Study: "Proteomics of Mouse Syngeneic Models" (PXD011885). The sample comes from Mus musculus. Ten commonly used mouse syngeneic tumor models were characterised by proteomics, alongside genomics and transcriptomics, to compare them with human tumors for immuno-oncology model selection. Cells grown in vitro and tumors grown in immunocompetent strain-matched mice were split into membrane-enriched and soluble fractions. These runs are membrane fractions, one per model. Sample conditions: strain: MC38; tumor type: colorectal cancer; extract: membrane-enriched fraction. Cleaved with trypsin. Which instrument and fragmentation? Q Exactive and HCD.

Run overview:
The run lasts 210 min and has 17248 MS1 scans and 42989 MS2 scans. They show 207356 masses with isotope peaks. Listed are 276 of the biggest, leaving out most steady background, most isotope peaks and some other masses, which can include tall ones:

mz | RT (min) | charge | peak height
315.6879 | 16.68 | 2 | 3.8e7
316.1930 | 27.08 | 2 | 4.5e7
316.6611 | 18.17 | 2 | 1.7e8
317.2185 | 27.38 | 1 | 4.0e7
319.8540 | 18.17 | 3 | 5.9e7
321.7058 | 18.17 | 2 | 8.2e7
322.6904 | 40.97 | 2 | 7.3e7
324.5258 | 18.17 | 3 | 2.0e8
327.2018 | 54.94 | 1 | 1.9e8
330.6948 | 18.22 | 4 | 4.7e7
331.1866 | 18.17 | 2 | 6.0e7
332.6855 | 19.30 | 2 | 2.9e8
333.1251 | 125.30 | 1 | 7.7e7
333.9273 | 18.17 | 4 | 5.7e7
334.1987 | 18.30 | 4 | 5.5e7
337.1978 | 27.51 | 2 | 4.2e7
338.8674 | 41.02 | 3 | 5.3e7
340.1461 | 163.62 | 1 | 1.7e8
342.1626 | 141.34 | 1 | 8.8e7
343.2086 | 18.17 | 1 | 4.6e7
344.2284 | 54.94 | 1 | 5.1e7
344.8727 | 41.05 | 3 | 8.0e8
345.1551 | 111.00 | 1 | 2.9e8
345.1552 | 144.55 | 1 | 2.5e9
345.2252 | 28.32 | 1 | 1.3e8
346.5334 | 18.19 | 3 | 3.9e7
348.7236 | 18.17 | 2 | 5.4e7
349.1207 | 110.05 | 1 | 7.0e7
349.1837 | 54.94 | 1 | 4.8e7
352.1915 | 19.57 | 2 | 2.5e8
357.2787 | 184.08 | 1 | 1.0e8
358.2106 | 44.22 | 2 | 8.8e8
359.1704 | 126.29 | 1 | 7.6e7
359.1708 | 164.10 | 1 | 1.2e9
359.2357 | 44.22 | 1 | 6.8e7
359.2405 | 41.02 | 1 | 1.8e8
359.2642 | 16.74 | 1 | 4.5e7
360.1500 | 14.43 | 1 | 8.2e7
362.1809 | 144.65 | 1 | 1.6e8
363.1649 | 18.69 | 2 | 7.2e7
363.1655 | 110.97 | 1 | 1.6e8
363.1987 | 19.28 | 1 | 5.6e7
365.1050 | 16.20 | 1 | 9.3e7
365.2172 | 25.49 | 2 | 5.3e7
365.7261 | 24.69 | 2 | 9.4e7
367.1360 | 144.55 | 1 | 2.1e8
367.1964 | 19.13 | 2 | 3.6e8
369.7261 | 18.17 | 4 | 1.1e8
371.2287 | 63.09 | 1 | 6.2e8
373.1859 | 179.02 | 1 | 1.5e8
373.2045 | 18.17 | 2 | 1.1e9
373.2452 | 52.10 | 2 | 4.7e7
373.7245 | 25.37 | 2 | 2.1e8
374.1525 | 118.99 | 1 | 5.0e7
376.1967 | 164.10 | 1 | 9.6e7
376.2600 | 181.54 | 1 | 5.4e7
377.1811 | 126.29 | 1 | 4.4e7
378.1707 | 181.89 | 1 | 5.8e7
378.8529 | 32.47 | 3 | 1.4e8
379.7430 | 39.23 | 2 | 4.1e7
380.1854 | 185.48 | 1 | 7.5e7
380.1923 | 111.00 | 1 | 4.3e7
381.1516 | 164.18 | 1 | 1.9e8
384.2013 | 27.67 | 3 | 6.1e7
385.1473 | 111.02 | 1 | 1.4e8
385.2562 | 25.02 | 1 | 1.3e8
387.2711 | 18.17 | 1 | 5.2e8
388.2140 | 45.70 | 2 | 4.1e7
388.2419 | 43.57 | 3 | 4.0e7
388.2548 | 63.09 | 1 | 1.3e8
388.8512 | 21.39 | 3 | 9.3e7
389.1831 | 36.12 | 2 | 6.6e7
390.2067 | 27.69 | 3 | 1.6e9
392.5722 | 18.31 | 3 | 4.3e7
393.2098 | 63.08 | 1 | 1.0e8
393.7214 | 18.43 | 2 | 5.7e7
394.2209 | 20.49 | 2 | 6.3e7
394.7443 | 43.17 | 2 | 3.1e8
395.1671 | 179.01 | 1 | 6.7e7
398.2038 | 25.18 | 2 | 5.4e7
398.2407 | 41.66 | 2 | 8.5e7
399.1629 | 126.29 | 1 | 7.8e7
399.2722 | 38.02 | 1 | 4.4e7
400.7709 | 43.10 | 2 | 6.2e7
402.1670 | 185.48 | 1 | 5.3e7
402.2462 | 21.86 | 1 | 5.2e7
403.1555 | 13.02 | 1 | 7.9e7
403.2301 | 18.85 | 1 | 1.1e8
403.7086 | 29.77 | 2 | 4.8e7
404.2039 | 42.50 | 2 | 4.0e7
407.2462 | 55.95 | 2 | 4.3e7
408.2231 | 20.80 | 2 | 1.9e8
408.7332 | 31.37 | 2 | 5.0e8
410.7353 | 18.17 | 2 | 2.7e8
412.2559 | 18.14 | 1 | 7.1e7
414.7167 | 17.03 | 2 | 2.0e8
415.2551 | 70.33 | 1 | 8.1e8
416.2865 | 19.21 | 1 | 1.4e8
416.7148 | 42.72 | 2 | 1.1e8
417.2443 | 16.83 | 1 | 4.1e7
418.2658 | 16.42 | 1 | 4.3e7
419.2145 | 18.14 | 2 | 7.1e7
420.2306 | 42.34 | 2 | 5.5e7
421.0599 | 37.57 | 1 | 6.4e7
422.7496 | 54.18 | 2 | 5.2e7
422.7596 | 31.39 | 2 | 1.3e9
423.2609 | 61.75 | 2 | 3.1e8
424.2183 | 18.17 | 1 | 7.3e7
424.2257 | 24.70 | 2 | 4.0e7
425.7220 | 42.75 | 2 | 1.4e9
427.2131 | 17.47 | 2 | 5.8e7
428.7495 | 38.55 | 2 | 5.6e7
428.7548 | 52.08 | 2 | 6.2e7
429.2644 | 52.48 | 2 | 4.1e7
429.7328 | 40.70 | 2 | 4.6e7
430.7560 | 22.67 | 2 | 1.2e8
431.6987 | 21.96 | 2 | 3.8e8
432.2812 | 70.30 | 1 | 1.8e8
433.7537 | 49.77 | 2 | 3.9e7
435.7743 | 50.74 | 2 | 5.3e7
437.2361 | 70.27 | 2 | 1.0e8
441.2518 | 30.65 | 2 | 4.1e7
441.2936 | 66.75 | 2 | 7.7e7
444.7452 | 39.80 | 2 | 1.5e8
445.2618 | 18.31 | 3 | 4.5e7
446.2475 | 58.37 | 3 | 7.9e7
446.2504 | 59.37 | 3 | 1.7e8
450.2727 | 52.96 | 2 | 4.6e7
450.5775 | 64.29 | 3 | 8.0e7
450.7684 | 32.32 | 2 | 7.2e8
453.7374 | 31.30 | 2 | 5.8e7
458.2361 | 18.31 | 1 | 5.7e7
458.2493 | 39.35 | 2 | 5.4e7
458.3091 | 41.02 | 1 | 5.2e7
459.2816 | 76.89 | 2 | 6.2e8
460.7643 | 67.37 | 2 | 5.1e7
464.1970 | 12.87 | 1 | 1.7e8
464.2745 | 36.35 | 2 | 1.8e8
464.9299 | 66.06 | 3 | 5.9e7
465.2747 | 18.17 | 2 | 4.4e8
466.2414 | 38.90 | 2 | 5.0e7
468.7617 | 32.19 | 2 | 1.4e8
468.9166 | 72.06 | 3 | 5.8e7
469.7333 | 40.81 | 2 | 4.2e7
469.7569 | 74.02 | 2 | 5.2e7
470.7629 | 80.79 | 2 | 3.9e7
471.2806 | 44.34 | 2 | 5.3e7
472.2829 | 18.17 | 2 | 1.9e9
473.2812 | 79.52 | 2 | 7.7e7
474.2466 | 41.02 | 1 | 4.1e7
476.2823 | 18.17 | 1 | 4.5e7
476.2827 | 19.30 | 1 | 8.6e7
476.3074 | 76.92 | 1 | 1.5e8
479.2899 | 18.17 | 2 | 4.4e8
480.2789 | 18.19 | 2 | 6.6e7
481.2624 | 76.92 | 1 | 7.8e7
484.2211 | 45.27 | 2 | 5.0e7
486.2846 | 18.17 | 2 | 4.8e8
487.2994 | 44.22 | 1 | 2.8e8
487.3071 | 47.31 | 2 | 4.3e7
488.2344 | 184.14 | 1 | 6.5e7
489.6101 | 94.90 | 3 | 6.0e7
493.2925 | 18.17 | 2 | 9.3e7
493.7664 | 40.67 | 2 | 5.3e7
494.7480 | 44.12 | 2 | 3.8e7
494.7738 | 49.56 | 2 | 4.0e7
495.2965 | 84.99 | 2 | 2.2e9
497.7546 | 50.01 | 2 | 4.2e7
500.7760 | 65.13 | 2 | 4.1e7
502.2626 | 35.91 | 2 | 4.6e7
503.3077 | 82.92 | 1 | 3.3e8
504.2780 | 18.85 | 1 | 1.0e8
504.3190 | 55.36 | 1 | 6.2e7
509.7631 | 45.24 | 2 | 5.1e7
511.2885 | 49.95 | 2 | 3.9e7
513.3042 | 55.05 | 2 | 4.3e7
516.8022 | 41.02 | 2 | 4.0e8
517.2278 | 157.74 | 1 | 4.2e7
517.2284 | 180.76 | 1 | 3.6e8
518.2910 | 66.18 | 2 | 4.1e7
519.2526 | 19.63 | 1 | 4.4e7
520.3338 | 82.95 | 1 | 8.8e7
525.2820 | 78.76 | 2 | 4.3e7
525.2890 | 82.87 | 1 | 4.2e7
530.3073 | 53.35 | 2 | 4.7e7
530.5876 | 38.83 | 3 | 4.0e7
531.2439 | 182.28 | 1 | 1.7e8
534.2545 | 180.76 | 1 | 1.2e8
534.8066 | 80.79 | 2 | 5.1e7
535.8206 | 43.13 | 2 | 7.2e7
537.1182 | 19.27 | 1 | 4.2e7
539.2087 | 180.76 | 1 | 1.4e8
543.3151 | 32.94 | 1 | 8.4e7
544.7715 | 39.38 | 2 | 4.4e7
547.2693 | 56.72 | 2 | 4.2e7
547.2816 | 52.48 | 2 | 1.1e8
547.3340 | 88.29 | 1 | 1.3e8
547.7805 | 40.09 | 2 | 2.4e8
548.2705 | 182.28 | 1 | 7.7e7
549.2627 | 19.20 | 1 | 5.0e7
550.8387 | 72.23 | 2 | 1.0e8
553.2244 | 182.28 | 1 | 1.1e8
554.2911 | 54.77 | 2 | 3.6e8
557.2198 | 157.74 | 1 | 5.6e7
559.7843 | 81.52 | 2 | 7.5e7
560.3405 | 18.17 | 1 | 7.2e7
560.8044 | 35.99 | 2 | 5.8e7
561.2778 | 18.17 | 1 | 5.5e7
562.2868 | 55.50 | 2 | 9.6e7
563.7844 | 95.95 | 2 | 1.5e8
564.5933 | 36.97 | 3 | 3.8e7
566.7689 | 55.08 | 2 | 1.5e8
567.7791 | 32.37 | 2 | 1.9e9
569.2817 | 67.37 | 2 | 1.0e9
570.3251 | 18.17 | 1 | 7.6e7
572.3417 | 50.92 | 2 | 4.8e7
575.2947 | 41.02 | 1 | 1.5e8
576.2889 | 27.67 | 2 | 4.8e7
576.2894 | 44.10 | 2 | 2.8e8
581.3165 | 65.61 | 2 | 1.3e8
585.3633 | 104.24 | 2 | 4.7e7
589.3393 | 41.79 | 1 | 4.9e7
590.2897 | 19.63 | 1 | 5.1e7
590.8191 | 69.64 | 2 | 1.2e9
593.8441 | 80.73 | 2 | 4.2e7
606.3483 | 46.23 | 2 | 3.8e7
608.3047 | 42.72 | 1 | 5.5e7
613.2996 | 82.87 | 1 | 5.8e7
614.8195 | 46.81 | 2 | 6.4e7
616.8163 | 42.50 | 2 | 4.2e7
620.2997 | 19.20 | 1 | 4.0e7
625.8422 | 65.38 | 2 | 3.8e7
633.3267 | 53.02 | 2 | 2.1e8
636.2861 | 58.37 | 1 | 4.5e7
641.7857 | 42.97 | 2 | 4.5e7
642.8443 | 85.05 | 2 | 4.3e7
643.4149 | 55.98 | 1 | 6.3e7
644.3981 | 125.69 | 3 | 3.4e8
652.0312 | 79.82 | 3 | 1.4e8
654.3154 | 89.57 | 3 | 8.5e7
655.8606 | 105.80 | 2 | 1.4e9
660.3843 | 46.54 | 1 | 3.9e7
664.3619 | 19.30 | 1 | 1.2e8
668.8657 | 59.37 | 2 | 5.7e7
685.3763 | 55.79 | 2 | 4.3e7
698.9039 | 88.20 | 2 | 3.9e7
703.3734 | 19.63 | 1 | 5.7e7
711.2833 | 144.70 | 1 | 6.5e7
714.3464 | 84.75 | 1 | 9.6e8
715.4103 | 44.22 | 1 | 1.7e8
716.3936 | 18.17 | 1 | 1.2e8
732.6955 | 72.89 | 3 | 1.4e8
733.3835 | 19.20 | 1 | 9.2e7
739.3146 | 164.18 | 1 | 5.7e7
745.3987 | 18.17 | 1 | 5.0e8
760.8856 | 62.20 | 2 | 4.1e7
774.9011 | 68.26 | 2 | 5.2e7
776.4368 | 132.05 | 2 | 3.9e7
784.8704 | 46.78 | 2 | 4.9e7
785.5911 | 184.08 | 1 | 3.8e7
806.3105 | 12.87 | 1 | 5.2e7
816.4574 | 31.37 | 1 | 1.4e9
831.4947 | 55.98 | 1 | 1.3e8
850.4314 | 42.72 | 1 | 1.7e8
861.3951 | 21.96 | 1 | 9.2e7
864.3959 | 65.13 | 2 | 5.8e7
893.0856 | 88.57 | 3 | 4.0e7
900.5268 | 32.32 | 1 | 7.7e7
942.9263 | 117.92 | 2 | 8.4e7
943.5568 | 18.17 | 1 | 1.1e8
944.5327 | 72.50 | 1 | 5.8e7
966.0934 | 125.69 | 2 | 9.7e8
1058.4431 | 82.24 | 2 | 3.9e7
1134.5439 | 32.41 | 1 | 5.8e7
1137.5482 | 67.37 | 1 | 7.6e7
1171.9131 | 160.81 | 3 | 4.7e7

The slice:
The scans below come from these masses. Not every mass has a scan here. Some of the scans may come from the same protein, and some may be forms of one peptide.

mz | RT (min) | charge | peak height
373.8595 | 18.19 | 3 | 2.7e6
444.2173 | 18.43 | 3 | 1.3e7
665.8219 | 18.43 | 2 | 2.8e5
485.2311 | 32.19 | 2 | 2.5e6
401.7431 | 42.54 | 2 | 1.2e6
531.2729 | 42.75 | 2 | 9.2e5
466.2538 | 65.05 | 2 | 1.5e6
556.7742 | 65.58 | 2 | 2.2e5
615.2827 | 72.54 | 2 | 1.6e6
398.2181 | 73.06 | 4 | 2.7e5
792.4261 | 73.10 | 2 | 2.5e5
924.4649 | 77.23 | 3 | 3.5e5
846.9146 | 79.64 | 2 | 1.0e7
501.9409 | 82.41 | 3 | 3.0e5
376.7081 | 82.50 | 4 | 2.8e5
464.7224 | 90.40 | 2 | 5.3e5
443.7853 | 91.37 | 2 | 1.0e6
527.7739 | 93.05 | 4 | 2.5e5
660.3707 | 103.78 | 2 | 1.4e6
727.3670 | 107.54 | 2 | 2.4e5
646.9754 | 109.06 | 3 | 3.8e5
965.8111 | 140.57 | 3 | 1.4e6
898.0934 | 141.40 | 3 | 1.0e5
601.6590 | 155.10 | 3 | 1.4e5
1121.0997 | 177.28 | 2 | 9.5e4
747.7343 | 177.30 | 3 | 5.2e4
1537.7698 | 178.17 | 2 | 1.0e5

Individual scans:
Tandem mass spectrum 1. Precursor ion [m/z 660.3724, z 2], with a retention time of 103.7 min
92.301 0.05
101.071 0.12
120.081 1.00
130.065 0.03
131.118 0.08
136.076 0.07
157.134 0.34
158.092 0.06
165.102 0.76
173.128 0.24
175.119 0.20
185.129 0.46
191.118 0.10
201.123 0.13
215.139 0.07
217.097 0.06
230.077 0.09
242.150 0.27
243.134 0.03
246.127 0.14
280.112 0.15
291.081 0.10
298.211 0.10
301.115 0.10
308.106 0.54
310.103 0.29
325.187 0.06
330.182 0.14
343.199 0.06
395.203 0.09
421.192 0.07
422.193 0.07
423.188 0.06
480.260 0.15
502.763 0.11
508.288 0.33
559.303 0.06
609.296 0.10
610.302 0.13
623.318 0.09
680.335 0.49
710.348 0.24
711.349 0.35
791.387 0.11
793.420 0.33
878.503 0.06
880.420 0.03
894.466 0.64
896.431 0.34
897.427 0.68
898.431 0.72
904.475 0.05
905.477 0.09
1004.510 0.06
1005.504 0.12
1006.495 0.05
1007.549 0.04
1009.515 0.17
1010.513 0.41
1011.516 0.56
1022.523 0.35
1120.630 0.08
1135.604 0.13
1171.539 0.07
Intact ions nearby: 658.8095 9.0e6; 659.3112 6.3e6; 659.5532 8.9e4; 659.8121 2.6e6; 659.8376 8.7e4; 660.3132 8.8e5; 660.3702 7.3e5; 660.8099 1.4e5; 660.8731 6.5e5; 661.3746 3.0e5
ID: ALLQTLGDLGYR
Estimated confidence: firm
From: Gag-Pol polyprotein (Q1KYL9)
Fragment assignments: 101.07 = immonium Q | 136.08 = immonium Y | 157.13 = a2 | 158.09 = y1-17 | 175.12 = y1 | 185.13 = b2 | 298.21 = b3 | 325.19 = LQT-18 internal | 343.20 = LQT internal | 395.20 = y3 | 502.76 = y9-18(2+) | 508.29 = y4 | 559.30 = y10-18(2+) | 623.32 = y5 | 680.34 = y6 | 793.42 = y7 | 894.47 = y8 | 1004.51 = y9-18 | 1005.50 = y9-17 | 1022.52 = y9 | 1135.60 = y10
Apparently also in the isolation window: FC[+57.0215]IWTESAFR/2 at m/z 658.81, with 308.11 = b2 | 421.19 = b3 | 480.26 = y4 | 609.30 = y5 | 710.35 = y6 | 896.43 = y7 | 1009.52 = y8

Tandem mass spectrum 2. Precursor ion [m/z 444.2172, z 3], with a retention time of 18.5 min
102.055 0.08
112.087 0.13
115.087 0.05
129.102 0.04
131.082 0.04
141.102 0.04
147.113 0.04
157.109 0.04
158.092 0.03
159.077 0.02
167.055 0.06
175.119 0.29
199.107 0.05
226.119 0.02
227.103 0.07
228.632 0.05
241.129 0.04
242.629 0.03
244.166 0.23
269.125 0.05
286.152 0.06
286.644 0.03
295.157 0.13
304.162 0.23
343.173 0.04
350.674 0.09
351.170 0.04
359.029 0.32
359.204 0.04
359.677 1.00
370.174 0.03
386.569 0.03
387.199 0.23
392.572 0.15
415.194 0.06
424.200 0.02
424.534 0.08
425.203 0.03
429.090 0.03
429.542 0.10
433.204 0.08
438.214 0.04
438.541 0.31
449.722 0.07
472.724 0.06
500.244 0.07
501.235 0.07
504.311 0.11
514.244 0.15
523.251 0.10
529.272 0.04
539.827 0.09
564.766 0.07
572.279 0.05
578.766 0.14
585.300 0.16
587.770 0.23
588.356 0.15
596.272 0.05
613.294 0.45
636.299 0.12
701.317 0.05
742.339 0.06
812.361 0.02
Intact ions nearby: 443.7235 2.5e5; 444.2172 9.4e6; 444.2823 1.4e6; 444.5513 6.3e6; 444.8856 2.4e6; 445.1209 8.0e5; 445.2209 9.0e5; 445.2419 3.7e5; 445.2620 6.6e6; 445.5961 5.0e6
ID: RETPEEREER
Estimated confidence: firm
From: Gag-Pol polyprotein (Q1KYL9)
Fragment assignments: 102.06 = immonium E | 112.09 = immonium R-17 | 157.11 = y1-18 | 158.09 = y1-17 | 175.12 = y1 | 199.11 = TP internal | 227.10 = PE internal | 242.63 = b4(2+) | 269.13 = b2-17 | 286.15 = b2 | 286.64 = y4-17(2+) | 295.16 = y4(2+) | 304.16 = y2 | 350.67 = y5-18(2+) | 359.20 = a3 | 359.68 = y5(2+) | 370.17 = b3-17 | 387.20 = b3 | 415.19 = y3-18 | 424.20 = y6(2+) | 433.20 = y3 | 438.21 = parent-18(3+) | 438.54 = parent-17(3+) | 449.72 = b7(2+) | 472.72 = y7(2+) | 514.24 = b8(2+) | 523.25 = y8(2+) | 572.28 = y4-17 | 578.77 = b9(2+) | 585.30 = a5 | 587.77 = y9(2+) | 596.27 = b5-17 | 613.29 = b5 | 701.32 = y5-17 | 742.34 = b6

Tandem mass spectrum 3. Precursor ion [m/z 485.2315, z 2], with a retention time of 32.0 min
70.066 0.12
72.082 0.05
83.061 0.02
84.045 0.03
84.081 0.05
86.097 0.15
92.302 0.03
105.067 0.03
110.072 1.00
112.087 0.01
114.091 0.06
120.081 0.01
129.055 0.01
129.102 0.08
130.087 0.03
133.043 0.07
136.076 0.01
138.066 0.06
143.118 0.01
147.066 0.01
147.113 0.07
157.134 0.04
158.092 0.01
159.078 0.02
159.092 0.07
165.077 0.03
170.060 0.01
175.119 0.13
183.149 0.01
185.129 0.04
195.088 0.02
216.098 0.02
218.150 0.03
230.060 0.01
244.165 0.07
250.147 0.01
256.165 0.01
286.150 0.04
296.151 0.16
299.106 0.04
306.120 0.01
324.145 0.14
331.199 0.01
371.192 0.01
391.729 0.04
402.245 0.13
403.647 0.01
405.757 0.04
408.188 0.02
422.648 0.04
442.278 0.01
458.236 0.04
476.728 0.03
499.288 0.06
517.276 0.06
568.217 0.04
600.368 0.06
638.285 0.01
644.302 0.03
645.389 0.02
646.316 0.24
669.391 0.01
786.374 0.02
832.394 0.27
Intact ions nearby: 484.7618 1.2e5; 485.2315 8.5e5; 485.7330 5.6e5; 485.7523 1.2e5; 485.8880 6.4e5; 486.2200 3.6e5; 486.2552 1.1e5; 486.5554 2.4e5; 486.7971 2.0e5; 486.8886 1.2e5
ID: HWEDVQR
Estimated confidence: firm
From: Gag-Pol polyprotein (Q1KYL9)
Fragment assignments: 72.08 = immonium V | 84.05 = immonium E-18 | 110.07 = immonium H | 112.09 = immonium R-17 | 158.09 = y1-17 | 159.09 = immonium W | 175.12 = y1 | 286.15 = y2-17 | 296.15 = a2 | 324.15 = b2 | 402.25 = y3 | 408.19 = y6-17(2+) | 517.28 = y4 | 568.22 = b4 | 646.32 = y5 | 832.39 = y6

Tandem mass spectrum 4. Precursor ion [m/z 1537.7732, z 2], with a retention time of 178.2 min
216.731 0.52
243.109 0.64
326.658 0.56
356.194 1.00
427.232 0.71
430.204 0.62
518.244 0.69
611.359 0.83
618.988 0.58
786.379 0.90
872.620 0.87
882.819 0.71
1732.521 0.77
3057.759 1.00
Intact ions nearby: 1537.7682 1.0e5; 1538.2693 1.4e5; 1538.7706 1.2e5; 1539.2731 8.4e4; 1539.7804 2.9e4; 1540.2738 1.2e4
ID: NQLALATWTIQGVANALSGDIWNIDNEF
Estimated confidence: tentative
From: Transferrin receptor protein 1 (Tfrc, Q62351), if the peptide is right
Fragment assignments: 243.11 = b2 | 356.19 = b3 | 427.23 = b4 | 611.36 = b6

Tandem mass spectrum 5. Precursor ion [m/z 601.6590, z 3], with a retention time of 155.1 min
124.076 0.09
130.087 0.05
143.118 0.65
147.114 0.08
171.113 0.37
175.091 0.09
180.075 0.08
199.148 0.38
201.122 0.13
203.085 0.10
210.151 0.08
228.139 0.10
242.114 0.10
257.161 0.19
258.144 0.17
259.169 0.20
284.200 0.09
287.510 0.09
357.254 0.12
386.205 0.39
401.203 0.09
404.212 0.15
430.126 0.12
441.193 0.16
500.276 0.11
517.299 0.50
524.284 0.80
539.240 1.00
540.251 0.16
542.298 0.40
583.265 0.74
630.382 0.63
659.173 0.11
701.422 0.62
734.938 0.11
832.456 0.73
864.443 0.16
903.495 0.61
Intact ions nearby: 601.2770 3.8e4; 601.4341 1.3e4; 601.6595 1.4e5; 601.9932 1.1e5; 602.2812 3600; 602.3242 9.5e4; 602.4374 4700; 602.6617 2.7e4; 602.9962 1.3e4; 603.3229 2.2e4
ID: GLEDITASIAMAIIEQK
Estimated confidence: firm
From: Gem (Nuclear organelle) associated protein 4 (Gemin4, Q6P6L6)
Fragment assignments: 130.09 = y1-17 | 143.12 = a2 | 147.11 = y1 | 171.11 = b2 | 175.09 = AM-28 internal | 201.12 = SI internal | 203.09 = AM internal | 257.16 = y2-18 | 258.14 = y2-17 | 386.21 = y3-18 | 401.20 = DITA internal | 404.21 = y3 | 500.28 = y4-17 | 517.30 = y4 | 630.38 = y5 | 701.42 = y6 | 832.46 = y7 | 903.50 = y8

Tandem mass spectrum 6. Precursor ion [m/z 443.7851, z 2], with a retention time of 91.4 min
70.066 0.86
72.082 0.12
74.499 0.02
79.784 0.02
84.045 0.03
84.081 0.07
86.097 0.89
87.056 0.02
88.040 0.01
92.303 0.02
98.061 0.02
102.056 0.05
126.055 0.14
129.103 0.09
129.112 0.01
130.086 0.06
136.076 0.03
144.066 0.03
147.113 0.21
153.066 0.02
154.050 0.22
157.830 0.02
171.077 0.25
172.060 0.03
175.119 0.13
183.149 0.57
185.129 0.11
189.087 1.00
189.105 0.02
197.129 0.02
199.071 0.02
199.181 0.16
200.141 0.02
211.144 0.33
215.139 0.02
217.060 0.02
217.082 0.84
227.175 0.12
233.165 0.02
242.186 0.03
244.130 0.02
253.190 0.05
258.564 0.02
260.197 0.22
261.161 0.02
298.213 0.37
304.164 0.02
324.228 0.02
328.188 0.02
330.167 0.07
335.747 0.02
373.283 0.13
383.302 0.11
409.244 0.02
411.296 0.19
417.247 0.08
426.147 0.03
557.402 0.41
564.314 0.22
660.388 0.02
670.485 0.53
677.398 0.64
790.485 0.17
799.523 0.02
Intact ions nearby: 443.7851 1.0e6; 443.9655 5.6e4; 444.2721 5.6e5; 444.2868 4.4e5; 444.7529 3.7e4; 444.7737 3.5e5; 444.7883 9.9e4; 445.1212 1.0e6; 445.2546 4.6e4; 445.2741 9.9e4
ID: SEILALLK
Estimated confidence: firm
From: Gag-Pol polyprotein (Q1KYL9)
Fragment assignments: 84.05 = immonium E-18 | 84.08 = immonium K-17 | 86.10 = immonium L/I | 102.06 = immonium E | 129.10 = y1-18 | 130.09 = y1-17 | 147.11 = y1 | 185.13 = LA internal | 189.09 = a2 | 199.07 = b2-18 | 199.18 = IL-28 internal | 217.08 = b2 | 227.18 = IL internal | 242.19 = y2-18 | 260.20 = y2 | 298.21 = ILA internal | 330.17 = b3 | 335.75 = y6(2+) | 373.28 = y3 | 411.30 = ILAL internal | 557.40 = y5 | 670.49 = y6 | 799.52 = y7
Apparently also in the isolation window: PLLFLER/2 at m/z 444.27, with 175.12 = y1 | 211.14 = b2 | 304.16 = y2 | 324.23 = b3 | 417.25 = y3 | 564.31 = y4 | 677.40 = y5 | 790.49 = y6

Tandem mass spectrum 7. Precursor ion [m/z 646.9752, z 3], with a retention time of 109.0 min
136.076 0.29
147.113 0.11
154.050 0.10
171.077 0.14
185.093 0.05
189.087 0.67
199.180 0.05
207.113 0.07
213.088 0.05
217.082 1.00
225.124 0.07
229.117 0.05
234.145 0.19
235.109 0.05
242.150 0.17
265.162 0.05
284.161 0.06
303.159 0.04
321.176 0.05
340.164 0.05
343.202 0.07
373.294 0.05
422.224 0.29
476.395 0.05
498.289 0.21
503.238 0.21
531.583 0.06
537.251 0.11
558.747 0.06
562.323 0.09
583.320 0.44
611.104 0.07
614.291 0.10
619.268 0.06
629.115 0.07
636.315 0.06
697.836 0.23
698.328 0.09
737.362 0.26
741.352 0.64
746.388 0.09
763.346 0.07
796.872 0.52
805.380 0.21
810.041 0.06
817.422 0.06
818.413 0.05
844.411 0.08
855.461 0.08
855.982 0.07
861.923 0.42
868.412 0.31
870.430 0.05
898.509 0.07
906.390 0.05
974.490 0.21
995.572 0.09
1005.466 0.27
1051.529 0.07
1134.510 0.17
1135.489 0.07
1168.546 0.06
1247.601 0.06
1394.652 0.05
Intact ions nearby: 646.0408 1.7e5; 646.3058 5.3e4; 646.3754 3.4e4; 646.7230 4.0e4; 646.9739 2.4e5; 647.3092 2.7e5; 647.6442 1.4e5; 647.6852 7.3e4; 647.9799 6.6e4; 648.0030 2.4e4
ID: SELQSFLEHMTVDTSSK
Estimated confidence: firm
From: Gem (Nuclear organelle) associated protein 4 (Gemin4, Q6P6L6)
Fragment assignments: 147.11 = y1 | 189.09 = a2 | 207.11 = SF-28 internal | 217.08 = b2 | 234.15 = y2 | 235.11 = SF internal | 242.15 = LQ internal | 321.18 = y3 | 422.22 = y4 | 503.24 = y9(2+) | 537.25 = y5 | 558.75 = y10-18(2+) | 636.32 = y6 | 697.84 = y12(2+) | 737.36 = y7 | 741.35 = y13(2+) | 796.87 = y14-17(2+) | 805.38 = y14(2+) | 861.92 = y15(2+) | 868.41 = y8 | 1005.47 = y9 | 1134.51 = y10 | 1247.60 = y11 | 1394.65 = y12

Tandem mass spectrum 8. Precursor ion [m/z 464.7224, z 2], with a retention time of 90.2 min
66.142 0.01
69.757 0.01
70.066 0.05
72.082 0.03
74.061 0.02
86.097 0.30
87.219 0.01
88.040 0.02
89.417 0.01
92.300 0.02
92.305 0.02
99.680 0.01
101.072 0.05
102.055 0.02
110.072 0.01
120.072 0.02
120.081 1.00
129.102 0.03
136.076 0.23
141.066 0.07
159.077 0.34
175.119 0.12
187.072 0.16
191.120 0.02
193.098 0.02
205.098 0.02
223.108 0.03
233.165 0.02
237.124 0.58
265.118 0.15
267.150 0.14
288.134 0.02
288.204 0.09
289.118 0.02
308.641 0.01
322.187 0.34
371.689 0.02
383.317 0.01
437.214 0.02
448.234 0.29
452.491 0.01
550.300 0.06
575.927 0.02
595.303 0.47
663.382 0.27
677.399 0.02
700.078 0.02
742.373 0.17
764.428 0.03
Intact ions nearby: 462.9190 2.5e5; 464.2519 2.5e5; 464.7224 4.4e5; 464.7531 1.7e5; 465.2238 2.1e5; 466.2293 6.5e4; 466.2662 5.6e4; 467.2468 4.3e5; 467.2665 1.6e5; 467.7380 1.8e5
ID: DAFFC[+57.0215]LR
Estimated confidence: firm
From: Gag-Pol polyprotein (Q1KYL9)
Fragment assignments: 86.10 = immonium L/I | 88.04 = a1 | 120.08 = immonium F | 159.08 = a2 | 175.12 = y1 | 187.07 = b2 | 288.20 = y2 | 371.69 = y5(2+) | 448.23 = y3 | 595.30 = y4 | 742.37 = y5

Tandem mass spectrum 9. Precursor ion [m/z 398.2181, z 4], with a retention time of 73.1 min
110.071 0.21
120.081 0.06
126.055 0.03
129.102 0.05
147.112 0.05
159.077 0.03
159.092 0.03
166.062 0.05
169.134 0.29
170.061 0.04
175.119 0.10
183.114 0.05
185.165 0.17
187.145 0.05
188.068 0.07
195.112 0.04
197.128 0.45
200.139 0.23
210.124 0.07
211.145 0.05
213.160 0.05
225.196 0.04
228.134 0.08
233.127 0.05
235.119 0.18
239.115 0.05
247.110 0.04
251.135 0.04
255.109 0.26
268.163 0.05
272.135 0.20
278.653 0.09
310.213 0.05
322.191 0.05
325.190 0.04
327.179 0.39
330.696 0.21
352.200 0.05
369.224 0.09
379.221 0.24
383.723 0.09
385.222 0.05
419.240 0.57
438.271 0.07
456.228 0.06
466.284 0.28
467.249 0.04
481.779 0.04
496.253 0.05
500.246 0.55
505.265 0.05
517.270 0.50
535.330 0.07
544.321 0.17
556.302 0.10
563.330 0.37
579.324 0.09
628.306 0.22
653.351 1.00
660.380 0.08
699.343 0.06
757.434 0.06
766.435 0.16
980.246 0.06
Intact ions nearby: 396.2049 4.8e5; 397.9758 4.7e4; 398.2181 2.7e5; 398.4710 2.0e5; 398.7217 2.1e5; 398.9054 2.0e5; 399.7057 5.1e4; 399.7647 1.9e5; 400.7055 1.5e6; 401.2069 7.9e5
ID: DRLDQPVIPHPFR
Estimated confidence: good
From: Gag-Pol polyprotein (Q1KYL9)
Fragment assignments: 110.07 = immonium H | 120.08 = immonium F | 169.13 = PV-28 internal | 175.12 = y1 | 185.17 = VI-28 internal | 197.13 = PV internal | 210.12 = y3(2+) | 211.15 = IP internal | 213.16 = VI internal | 235.12 = PH internal | 255.11 = b2-17 | 272.14 = b2 | 278.65 = y4(2+) | 310.21 = PVI internal | 322.19 = y2 | 327.18 = y5(2+) | 383.72 = y6(2+) | 385.22 = b3 | 419.24 = y3 | 438.27 = QPVI internal | 481.78 = y8(2+) | 500.25 = b4 | 544.32 = PVIPH internal | 556.30 = y4 | 628.31 = b5 | 653.35 = y5 | 766.44 = y6

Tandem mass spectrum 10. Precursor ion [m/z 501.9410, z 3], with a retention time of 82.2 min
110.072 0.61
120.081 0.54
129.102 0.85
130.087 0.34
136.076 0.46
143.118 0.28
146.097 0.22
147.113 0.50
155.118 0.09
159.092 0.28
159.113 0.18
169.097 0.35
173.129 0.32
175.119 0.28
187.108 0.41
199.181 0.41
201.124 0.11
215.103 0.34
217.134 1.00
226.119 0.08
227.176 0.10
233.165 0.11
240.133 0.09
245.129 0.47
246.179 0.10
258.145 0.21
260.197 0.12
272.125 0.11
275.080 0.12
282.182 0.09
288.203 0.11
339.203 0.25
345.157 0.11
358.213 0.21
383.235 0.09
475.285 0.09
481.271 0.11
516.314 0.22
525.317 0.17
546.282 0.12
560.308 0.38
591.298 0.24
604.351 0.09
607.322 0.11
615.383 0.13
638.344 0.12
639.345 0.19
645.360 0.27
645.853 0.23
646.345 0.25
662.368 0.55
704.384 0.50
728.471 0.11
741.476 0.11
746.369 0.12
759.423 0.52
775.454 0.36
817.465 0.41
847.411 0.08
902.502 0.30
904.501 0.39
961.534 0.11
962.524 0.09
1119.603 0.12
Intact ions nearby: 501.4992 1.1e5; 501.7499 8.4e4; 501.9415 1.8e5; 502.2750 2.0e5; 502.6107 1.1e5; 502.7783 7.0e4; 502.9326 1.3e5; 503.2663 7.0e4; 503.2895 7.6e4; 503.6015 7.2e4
ID: VDGISAWIHAAHVK
Estimated confidence: firm
From: Gag-Pol polyprotein (Q1KYL9)
Fragment assignments: 110.07 = immonium H | 129.10 = y1-18 | 130.09 = y1-17 | 147.11 = y1 | 159.09 = immonium W | 187.11 = a2 | 215.10 = b2 | 240.13 = GIS-18 internal | 246.18 = y2 | 258.15 = GIS internal | 272.13 = b3 | 345.16 = SAW internal | 383.24 = y3 | 481.27 = y8(2+) | 525.32 = y5 | 560.31 = y10(2+) | 645.36 = y12(2+) | 662.37 = y6 | 775.45 = y7 | 961.53 = y8 | 1119.60 = y10

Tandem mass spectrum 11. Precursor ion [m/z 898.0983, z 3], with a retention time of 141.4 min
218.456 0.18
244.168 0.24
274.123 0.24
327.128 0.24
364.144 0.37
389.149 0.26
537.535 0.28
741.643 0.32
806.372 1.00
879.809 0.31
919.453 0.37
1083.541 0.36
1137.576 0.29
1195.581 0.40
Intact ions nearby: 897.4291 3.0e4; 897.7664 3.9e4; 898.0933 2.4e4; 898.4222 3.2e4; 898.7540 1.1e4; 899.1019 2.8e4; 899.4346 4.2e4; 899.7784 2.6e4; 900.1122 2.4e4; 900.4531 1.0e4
ID: LC[+57.0215]DSLTSFSQNLELYLDTTNMPK selected as M+2
Estimated confidence: good
From: Gem (Nuclear organelle) associated protein 4 (Gemin4, Q6P6L6)
Fragment assignments: 244.17 = y2 | 274.12 = b2 | 389.15 = b3 | 806.37 = y7 | 919.45 = y8

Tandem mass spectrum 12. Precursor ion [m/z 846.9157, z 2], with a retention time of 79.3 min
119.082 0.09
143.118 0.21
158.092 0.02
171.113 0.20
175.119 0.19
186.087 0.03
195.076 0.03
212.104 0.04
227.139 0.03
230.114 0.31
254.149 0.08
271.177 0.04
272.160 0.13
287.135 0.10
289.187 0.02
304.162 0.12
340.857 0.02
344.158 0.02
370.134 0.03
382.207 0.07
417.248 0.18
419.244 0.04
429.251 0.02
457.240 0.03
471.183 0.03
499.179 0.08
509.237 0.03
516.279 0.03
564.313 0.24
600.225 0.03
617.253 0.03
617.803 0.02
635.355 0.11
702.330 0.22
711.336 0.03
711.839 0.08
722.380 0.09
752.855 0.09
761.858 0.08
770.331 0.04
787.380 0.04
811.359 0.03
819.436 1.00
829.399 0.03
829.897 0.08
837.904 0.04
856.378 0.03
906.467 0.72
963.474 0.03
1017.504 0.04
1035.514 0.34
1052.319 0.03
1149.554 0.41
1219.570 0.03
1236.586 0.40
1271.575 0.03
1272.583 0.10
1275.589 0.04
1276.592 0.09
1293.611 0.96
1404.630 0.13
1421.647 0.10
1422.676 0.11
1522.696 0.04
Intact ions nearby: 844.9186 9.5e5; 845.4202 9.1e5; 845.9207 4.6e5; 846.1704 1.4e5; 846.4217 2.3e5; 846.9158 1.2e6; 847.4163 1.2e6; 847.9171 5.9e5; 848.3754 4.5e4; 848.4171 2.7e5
ID: GITQGSNESPSAFLER
Estimated confidence: fair
Fragment assignments: 143.12 = a2 | 158.09 = y1-17 | 171.11 = b2 | 175.12 = y1 | 186.09 = QG internal | 212.10 = TQ-18 internal | 230.11 = TQ internal | 254.15 = b3-18 | 272.16 = b3 | 287.14 = y2-17 | 304.16 = y2 | 382.21 = b4-18 | 417.25 = y3 | 457.24 = b5 | 516.28 = PSAFL internal | 564.31 = y4 | 635.36 = y5 | 702.33 = y13-18(2+) | 711.34 = y13(2+) | 722.38 = y6 | 752.86 = y14-18(2+) | 761.86 = y14(2+) | 770.33 = b8-17 | 819.44 = y7 | 837.90 = parent-18(2+) | 856.38 = b9-18 | 906.47 = y8 | 1017.50 = y9-18 | 1035.51 = y9 | 1149.55 = y10 | 1219.57 = y11-17 | 1236.59 = y11 | 1275.59 = y12-18 | 1276.59 = b13 | 1293.61 = y12 | 1404.63 = y13-17 | 1421.65 = y13 | 1522.70 = y14

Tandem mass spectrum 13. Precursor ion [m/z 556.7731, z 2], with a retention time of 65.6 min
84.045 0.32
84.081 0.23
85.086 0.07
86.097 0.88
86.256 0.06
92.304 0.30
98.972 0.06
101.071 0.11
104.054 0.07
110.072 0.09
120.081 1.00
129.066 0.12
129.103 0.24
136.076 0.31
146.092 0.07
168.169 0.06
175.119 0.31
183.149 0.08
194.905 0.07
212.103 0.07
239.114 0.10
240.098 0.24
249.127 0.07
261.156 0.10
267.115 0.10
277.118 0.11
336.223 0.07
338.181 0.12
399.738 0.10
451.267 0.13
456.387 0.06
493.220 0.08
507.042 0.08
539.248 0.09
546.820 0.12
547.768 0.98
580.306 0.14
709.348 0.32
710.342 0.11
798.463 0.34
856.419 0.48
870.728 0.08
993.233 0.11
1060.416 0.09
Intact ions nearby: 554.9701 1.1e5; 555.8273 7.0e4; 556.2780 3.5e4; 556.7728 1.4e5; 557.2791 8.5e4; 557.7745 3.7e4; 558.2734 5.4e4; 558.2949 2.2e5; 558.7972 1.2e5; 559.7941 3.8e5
ID: QQFEELYR
Estimated confidence: firm
From: Nucleoporin NUP188 (Nup188, Q6ZQH8)
Fragment assignments: 84.05 = immonium E-18 | 86.10 = immonium L/I | 101.07 = a1 | 120.08 = immonium F | 136.08 = immonium Y | 175.12 = y1 | 239.11 = b2-18 | 240.10 = b2-17 | 277.12 = FE internal | 338.18 = y2 | 451.27 = y3 | 547.77 = parent-18(2+) | 580.31 = y4 | 709.35 = y5 | 856.42 = y6

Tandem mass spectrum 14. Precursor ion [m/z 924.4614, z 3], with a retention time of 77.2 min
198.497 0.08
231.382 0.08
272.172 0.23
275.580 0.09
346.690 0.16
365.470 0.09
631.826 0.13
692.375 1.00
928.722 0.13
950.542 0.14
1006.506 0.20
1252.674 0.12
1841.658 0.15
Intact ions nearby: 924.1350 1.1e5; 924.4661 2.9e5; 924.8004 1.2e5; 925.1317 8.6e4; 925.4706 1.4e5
ID: GPRPQTSLLTLDDQGGQ[+0.9840]GQEPPPEPR
Estimated confidence: speculative
Alternatives: GPRPQTSLLTLDDQ[+0.9840]GGQGQEPPPEPR, speculative; GPRPQTSLLTLDDQGGQGQEPPPEPR selected as M+1, speculative
The 1 Da shift has two readings: isotope or deamidation.
From: Gag-Pol polyprotein (Q1KYL9), if the peptide is right
Fragment assignments (first sequence): 272.17 = y2 | 346.69 = y6(2+) | 692.38 = y6 | 950.54 = b9

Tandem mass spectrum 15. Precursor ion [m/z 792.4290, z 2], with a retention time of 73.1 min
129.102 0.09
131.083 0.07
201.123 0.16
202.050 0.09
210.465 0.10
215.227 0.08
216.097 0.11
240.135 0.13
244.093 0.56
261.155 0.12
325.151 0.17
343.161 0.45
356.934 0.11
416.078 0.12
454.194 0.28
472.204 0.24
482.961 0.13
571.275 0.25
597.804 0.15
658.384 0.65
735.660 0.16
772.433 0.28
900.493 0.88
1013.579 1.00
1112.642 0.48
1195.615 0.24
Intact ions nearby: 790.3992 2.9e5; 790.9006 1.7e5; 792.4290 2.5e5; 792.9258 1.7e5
ID: EVNEVIQNPATITR
Estimated confidence: firm
From: E3 ubiquitin-protein ligase ARIH1 (Arih1, Q9Z1K5)
Fragment assignments: 201.12 = a2 | 216.10 = NE-28 internal | 244.09 = NE internal | 325.15 = b3-18 | 343.16 = b3 | 454.19 = b4-18 | 472.20 = b4 | 571.28 = b5 | 658.38 = y6 | 772.43 = y7 | 900.49 = y8 | 1013.58 = y9 | 1112.64 = y10 | 1195.62 = b11

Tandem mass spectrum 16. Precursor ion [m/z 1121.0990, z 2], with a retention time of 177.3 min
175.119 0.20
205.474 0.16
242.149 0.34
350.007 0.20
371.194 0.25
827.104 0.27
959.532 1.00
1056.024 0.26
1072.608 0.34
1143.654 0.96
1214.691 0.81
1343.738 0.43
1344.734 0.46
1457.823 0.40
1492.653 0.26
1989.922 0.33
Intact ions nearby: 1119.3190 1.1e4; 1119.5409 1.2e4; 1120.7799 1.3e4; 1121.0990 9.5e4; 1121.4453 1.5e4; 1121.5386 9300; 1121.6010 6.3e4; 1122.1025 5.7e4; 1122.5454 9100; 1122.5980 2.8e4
ID: LQELDGELEAALGLLDAIMAR
Estimated confidence: good
From: Stalled ribosome sensor GCN1 (Gcn1, E9PVA8)
Fragment assignments: 175.12 = y1 | 242.15 = b2 | 371.19 = b3 | 959.53 = y9 | 1056.02 = y20-17(2+) | 1072.61 = y10 | 1143.65 = y11 | 1214.69 = y12 | 1343.74 = y13 | 1344.73 = y13+i

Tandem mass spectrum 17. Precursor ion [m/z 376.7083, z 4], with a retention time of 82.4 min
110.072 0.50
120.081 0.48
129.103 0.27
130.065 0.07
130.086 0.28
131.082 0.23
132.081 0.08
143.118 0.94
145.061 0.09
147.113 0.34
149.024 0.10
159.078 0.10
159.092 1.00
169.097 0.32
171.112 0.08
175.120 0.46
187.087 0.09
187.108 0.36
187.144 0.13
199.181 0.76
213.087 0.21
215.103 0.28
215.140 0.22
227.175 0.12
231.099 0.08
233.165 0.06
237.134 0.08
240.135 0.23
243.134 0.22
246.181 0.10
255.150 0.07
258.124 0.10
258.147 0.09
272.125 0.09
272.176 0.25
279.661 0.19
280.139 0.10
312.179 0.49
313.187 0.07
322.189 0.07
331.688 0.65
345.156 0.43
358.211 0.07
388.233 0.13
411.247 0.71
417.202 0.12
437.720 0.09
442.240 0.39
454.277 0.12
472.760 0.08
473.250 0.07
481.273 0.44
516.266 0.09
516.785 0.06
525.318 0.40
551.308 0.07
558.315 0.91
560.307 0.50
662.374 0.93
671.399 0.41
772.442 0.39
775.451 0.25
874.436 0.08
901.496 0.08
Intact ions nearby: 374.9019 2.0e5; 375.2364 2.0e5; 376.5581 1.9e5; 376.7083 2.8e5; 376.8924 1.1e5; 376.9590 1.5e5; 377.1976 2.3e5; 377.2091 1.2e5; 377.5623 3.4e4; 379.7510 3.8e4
The same neutral mass as scan 10, at another charge and at about the same time. Recurring here: scan 10's b3, y1, y2, y5, y6, y7, y8(2+) and y10(2+).
ID: VDGISAWIHAAHVK
Estimated confidence: firm
From: Gag-Pol polyprotein (Q1KYL9)
Fragment assignments: 110.07 = immonium H | 129.10 = y1-18 | 130.09 = y1-17 | 147.11 = y1 | 159.09 = immonium W | 187.11 = a2 | 215.10 = b2 | 240.14 = GIS-18 internal | 246.18 = y2 | 258.15 = GIS internal | 272.13 = b3 | 280.14 = HAA internal | 322.19 = IHA internal | 331.69 = y6(2+) | 345.16 = SAW internal | 388.23 = y7(2+) | 417.20 = HAAH internal | 454.28 = y4 | 472.76 = y8-17(2+) | 481.27 = y8(2+) | 525.32 = y5 | 551.31 = y10-18(2+) | 560.31 = y10(2+) | 662.37 = y6 | 775.45 = y7
Apparently also in the isolation window: LLETLFVHR/3 at m/z 376.56, with 175.12 = y1 | 227.18 = b2 | 312.18 = y2 | 411.25 = y3 | 558.32 = y4 | 671.40 = y5 | 772.44 = y6 | 901.50 = y7

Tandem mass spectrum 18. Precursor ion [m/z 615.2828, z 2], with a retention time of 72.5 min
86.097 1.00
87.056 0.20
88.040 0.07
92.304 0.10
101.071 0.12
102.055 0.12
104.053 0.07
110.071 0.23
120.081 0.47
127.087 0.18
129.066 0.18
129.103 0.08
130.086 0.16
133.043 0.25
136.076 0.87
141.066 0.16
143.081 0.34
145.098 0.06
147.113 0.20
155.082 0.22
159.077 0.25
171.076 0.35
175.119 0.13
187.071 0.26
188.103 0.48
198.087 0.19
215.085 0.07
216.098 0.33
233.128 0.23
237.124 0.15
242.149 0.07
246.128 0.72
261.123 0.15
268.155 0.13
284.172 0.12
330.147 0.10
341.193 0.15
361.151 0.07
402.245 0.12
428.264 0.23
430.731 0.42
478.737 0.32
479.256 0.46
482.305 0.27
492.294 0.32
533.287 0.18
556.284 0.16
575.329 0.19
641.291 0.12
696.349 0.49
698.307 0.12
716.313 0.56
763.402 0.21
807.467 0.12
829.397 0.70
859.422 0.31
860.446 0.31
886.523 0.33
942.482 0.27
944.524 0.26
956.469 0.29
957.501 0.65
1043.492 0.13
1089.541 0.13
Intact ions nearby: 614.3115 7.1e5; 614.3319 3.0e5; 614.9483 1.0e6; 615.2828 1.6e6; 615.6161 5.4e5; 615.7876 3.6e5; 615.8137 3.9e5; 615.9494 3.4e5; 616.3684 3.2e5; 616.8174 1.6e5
ID: GESPYYMLNR
Estimated confidence: good
From: Gag-Pol polyprotein (Q1KYL9)
Fragment assignments: 86.10 = immonium L/I | 87.06 = immonium N | 102.06 = immonium E | 104.05 = immonium M | 136.08 = immonium Y | 159.08 = a2 | 175.12 = y1 | 187.07 = b2 | 402.25 = y3 | 478.74 = y7(2+) | 533.29 = y4 | 696.35 = y5 | 859.42 = y6 | 956.47 = y7 | 1043.49 = y8

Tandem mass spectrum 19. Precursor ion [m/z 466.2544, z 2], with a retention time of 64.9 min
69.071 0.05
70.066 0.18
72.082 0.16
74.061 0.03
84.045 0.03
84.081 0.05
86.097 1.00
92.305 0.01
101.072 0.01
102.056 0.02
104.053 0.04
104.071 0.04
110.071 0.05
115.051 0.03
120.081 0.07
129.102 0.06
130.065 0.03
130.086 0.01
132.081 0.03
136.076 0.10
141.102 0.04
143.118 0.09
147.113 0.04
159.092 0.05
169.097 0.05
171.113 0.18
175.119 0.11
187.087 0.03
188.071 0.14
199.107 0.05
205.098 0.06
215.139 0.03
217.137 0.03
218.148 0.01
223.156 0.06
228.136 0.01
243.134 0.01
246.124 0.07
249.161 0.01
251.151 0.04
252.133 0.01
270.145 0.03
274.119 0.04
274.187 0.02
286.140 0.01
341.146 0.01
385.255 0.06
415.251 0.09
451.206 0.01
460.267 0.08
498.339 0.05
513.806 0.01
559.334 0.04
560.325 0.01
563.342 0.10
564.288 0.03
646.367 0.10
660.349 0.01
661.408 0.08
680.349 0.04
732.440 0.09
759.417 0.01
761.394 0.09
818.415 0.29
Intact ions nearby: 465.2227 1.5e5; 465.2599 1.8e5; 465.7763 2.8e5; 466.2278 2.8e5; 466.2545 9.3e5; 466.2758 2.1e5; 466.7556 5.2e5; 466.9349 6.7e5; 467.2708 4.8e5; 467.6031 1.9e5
ID: IGDSVWVR
Estimated confidence: firm
From: Gag-Pol polyprotein (Q1KYL9)
Fragment assignments: 72.08 = immonium V | 86.10 = immonium L/I | 143.12 = a2 | 159.09 = immonium W | 171.11 = b2 | 175.12 = y1 | 274.19 = y2 | 286.14 = b3 | 460.27 = y3 | 559.33 = y4 | 646.37 = y5 | 761.39 = y6 | 818.42 = y7

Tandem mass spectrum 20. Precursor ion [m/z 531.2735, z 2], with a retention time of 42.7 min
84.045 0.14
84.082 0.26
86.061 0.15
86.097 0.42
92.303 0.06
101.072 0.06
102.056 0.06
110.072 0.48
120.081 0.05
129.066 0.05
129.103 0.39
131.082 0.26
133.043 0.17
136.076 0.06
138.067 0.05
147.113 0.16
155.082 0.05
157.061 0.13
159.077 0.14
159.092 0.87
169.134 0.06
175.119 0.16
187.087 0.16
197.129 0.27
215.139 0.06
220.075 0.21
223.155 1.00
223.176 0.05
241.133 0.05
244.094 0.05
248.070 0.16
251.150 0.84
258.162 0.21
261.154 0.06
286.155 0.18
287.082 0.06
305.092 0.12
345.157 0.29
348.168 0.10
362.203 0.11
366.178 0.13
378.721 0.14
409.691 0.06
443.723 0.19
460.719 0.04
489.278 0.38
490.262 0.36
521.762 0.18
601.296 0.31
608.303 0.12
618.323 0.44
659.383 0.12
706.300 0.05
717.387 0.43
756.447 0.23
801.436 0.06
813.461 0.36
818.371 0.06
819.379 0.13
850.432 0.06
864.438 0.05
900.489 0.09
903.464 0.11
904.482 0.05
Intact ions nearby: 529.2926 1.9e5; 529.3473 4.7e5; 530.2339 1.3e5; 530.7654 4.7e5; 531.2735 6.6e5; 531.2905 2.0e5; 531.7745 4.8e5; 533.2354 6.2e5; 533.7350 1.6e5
ID: SAWVQGATGGK
Estimated confidence: firm
From: Gag-Pol polyprotein (Q1KYL9)
Fragment assignments: 84.05 = immonium Q-17 | 84.08 = immonium K-17 | 101.07 = immonium Q | 129.10 = y1-18 | 131.08 = a2 | 147.11 = y1 | 159.08 = b2 | 159.09 = immonium W | 261.15 = y3 | 345.16 = b3 | 362.20 = y4 | 443.72 = y9-17(2+) | 490.26 = y6 | 601.30 = y7-17 | 618.32 = y7 | 717.39 = y8 | 903.46 = y9

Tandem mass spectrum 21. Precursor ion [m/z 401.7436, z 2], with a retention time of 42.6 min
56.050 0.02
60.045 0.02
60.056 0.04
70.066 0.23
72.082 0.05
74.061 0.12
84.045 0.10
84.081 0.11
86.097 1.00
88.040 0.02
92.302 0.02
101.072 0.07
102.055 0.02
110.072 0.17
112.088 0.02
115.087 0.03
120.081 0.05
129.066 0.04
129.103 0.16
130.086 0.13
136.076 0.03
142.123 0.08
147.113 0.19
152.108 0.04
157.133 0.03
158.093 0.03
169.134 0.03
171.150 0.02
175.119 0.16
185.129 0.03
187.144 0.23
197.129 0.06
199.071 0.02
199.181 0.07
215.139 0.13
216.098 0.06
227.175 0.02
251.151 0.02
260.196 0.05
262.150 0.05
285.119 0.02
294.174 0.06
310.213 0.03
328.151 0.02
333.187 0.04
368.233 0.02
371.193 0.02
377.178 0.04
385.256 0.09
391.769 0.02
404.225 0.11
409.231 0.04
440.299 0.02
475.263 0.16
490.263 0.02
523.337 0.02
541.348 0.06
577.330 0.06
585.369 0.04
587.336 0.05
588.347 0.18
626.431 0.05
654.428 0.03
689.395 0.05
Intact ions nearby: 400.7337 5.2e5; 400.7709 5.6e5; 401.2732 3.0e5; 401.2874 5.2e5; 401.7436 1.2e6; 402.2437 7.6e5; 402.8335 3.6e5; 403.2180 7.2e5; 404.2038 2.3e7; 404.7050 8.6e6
ID: LTLAAGTR
Estimated confidence: good
From: Gag-Pol polyprotein (Q1KYL9)
Fragment assignments: 74.06 = immonium T | 86.10 = immonium L/I | 101.07 = AG-28 internal | 112.09 = immonium R-17 | 129.07 = AG internal | 157.13 = LA-28 internal | 158.09 = y1-17 | 175.12 = y1 | 185.13 = LA internal | 187.14 = a2 | 197.13 = b2-18 | 215.14 = b2 | 310.21 = b3-18 | 333.19 = y3 | 404.23 = y4 | 475.26 = y5 | 588.35 = y6 | 689.40 = y7

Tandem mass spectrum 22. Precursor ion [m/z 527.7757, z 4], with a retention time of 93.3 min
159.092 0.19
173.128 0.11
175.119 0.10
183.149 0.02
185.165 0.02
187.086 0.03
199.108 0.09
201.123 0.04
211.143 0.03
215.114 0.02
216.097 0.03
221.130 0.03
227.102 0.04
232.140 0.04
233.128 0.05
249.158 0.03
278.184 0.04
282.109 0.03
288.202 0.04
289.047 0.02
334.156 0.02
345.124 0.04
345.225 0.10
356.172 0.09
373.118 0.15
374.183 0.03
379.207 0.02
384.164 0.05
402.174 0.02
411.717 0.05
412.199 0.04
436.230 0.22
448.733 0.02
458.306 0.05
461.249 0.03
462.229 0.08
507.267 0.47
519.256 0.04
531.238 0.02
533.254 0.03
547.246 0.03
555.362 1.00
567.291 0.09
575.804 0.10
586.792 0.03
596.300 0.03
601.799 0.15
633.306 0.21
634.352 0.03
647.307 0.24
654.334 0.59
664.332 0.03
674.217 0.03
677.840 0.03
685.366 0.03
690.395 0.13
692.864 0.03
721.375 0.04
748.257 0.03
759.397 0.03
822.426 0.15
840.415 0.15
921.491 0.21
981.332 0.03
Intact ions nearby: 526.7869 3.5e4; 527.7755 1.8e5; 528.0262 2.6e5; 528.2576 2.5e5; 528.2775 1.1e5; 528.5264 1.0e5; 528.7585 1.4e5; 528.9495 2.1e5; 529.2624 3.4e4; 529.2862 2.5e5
ID: VTHSFLHVPDC[+57.0215]PYPLLGR
Estimated confidence: firm
From: Gag-Pol polyprotein (Q1KYL9)
Fragment assignments: 173.13 = a2 | 175.12 = y1 | 201.12 = b2 | 215.11 = y2-17 | 232.14 = y2 | 278.18 = y5(2+) | 345.23 = y3 | 373.12 = PDC[+57.0215] internal | 411.72 = b7(2+) | 458.31 = y4 | 461.25 = b8(2+) | 555.36 = y5 | 567.29 = b10(2+) | 647.31 = b11(2+) | 685.37 = b6 | 822.43 = b7 | 921.49 = b8

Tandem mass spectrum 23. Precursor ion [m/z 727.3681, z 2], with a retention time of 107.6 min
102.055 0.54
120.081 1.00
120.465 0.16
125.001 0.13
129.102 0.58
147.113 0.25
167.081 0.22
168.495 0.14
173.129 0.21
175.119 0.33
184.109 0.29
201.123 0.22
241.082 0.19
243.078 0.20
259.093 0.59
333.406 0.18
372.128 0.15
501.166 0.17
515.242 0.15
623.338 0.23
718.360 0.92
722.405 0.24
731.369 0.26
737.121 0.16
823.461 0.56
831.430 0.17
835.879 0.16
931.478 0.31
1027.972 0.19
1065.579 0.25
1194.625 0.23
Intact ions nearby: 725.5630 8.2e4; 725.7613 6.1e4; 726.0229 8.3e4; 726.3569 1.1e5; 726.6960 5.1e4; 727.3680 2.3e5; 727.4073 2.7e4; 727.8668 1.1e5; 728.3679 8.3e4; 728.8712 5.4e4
ID: QMEELTVSEFLK
Estimated confidence: firm
From: Baculoviral IAP repeat-containing protein 5 (Birc5, O70201)
Fragment assignments: 102.06 = immonium E | 120.08 = immonium F | 129.10 = y1-18 | 147.11 = y1 | 173.13 = TV-28 internal | 201.12 = TV internal | 241.08 = EE-18 internal | 243.08 = b2-17 | 259.09 = EE internal | 501.17 = b4-17 | 623.34 = y5 | 718.36 = parent-18(2+) | 722.41 = y6 | 823.46 = y7 | 1065.58 = y9 | 1194.63 = y10

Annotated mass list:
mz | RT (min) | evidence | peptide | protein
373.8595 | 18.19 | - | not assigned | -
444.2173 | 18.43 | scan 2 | RETPEEREER | Gag-Pol polyprotein (Q1KYL9)
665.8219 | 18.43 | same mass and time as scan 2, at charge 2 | RETPEEREER | Gag-Pol polyprotein (Q1KYL9)
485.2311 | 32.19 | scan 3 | HWEDVQR | Gag-Pol polyprotein (Q1KYL9)
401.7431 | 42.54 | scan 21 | LTLAAGTR | Gag-Pol polyprotein (Q1KYL9)
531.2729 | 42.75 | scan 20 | SAWVQGATGGK | Gag-Pol polyprotein (Q1KYL9)
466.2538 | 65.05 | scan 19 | IGDSVWVR | Gag-Pol polyprotein (Q1KYL9)
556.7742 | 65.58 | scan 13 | QQFEELYR | Nup188
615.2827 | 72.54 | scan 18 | GESPYYMLNR | Gag-Pol polyprotein (Q1KYL9)
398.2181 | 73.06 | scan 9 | DRLDQPVIPHPFR | Gag-Pol polyprotein (Q1KYL9)
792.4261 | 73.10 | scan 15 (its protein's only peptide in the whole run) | EVNEVIQNPATITR | Arih1 (rests on one peptide)
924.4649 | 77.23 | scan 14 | GPRPQTSLLTLDDQGGQ[+0.9840]GQEPPPEPR (only a guess) | Gag-Pol polyprotein (Q1KYL9), if the peptide is right
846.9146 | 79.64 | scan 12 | GITQGSNESPSAFLER (uncertain) | -
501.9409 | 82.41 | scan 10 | VDGISAWIHAAHVK | Gag-Pol polyprotein (Q1KYL9)
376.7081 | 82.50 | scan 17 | VDGISAWIHAAHVK | Gag-Pol polyprotein (Q1KYL9)
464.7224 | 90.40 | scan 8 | DAFFC[+57.0215]LR | Gag-Pol polyprotein (Q1KYL9)
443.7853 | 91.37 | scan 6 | SEILALLK | Gag-Pol polyprotein (Q1KYL9)
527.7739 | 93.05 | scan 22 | VTHSFLHVPDC[+57.0215]PYPLLGR | Gag-Pol polyprotein (Q1KYL9)
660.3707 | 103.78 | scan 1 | ALLQTLGDLGYR | Gag-Pol polyprotein (Q1KYL9)
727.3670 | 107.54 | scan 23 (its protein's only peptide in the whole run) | QMEELTVSEFLK | Birc5 (rests on one peptide)
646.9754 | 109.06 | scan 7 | SELQSFLEHMTVDTSSK | Gemin4
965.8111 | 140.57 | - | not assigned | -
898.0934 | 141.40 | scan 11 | LC[+57.0215]DSLTSFSQNLELYLDTTNMPK selected as M+2 | Gemin4
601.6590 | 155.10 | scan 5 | GLEDITASIAMAIIEQK | Gemin4
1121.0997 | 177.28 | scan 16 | LQELDGELEAALGLLDAIMAR | Gcn1
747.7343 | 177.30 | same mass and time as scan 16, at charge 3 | LQELDGELEAALGLLDAIMAR | Gcn1
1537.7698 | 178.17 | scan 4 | NQLALATWTIQGVANALSGDIWNIDNEF (uncertain) | Tfrc, if the peptide is right

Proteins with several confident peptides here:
- Scans 1, 2, 3, 6, 8, 9, 10, 17, 18, 19, 20, 21 and 22: 12 peptides of Gag-Pol polyprotein (Q1KYL9). These scans cover residues 15-21, 433-442, 584-594, 611-628, 811-817, 900-911, 1273-1280, 1403-1412, 1562-1569, 1645-1665 and 1692-1705 of its 1734 residues. Scan 14 may belong here too.
- Scans 5, 7 and 11: 3 peptides of Gem (Nuclear organelle) associated protein 4 (Gemin4, Q6P6L6). These scans cover residues 139-155, 348-370 and 398-414 of its 1058 residues.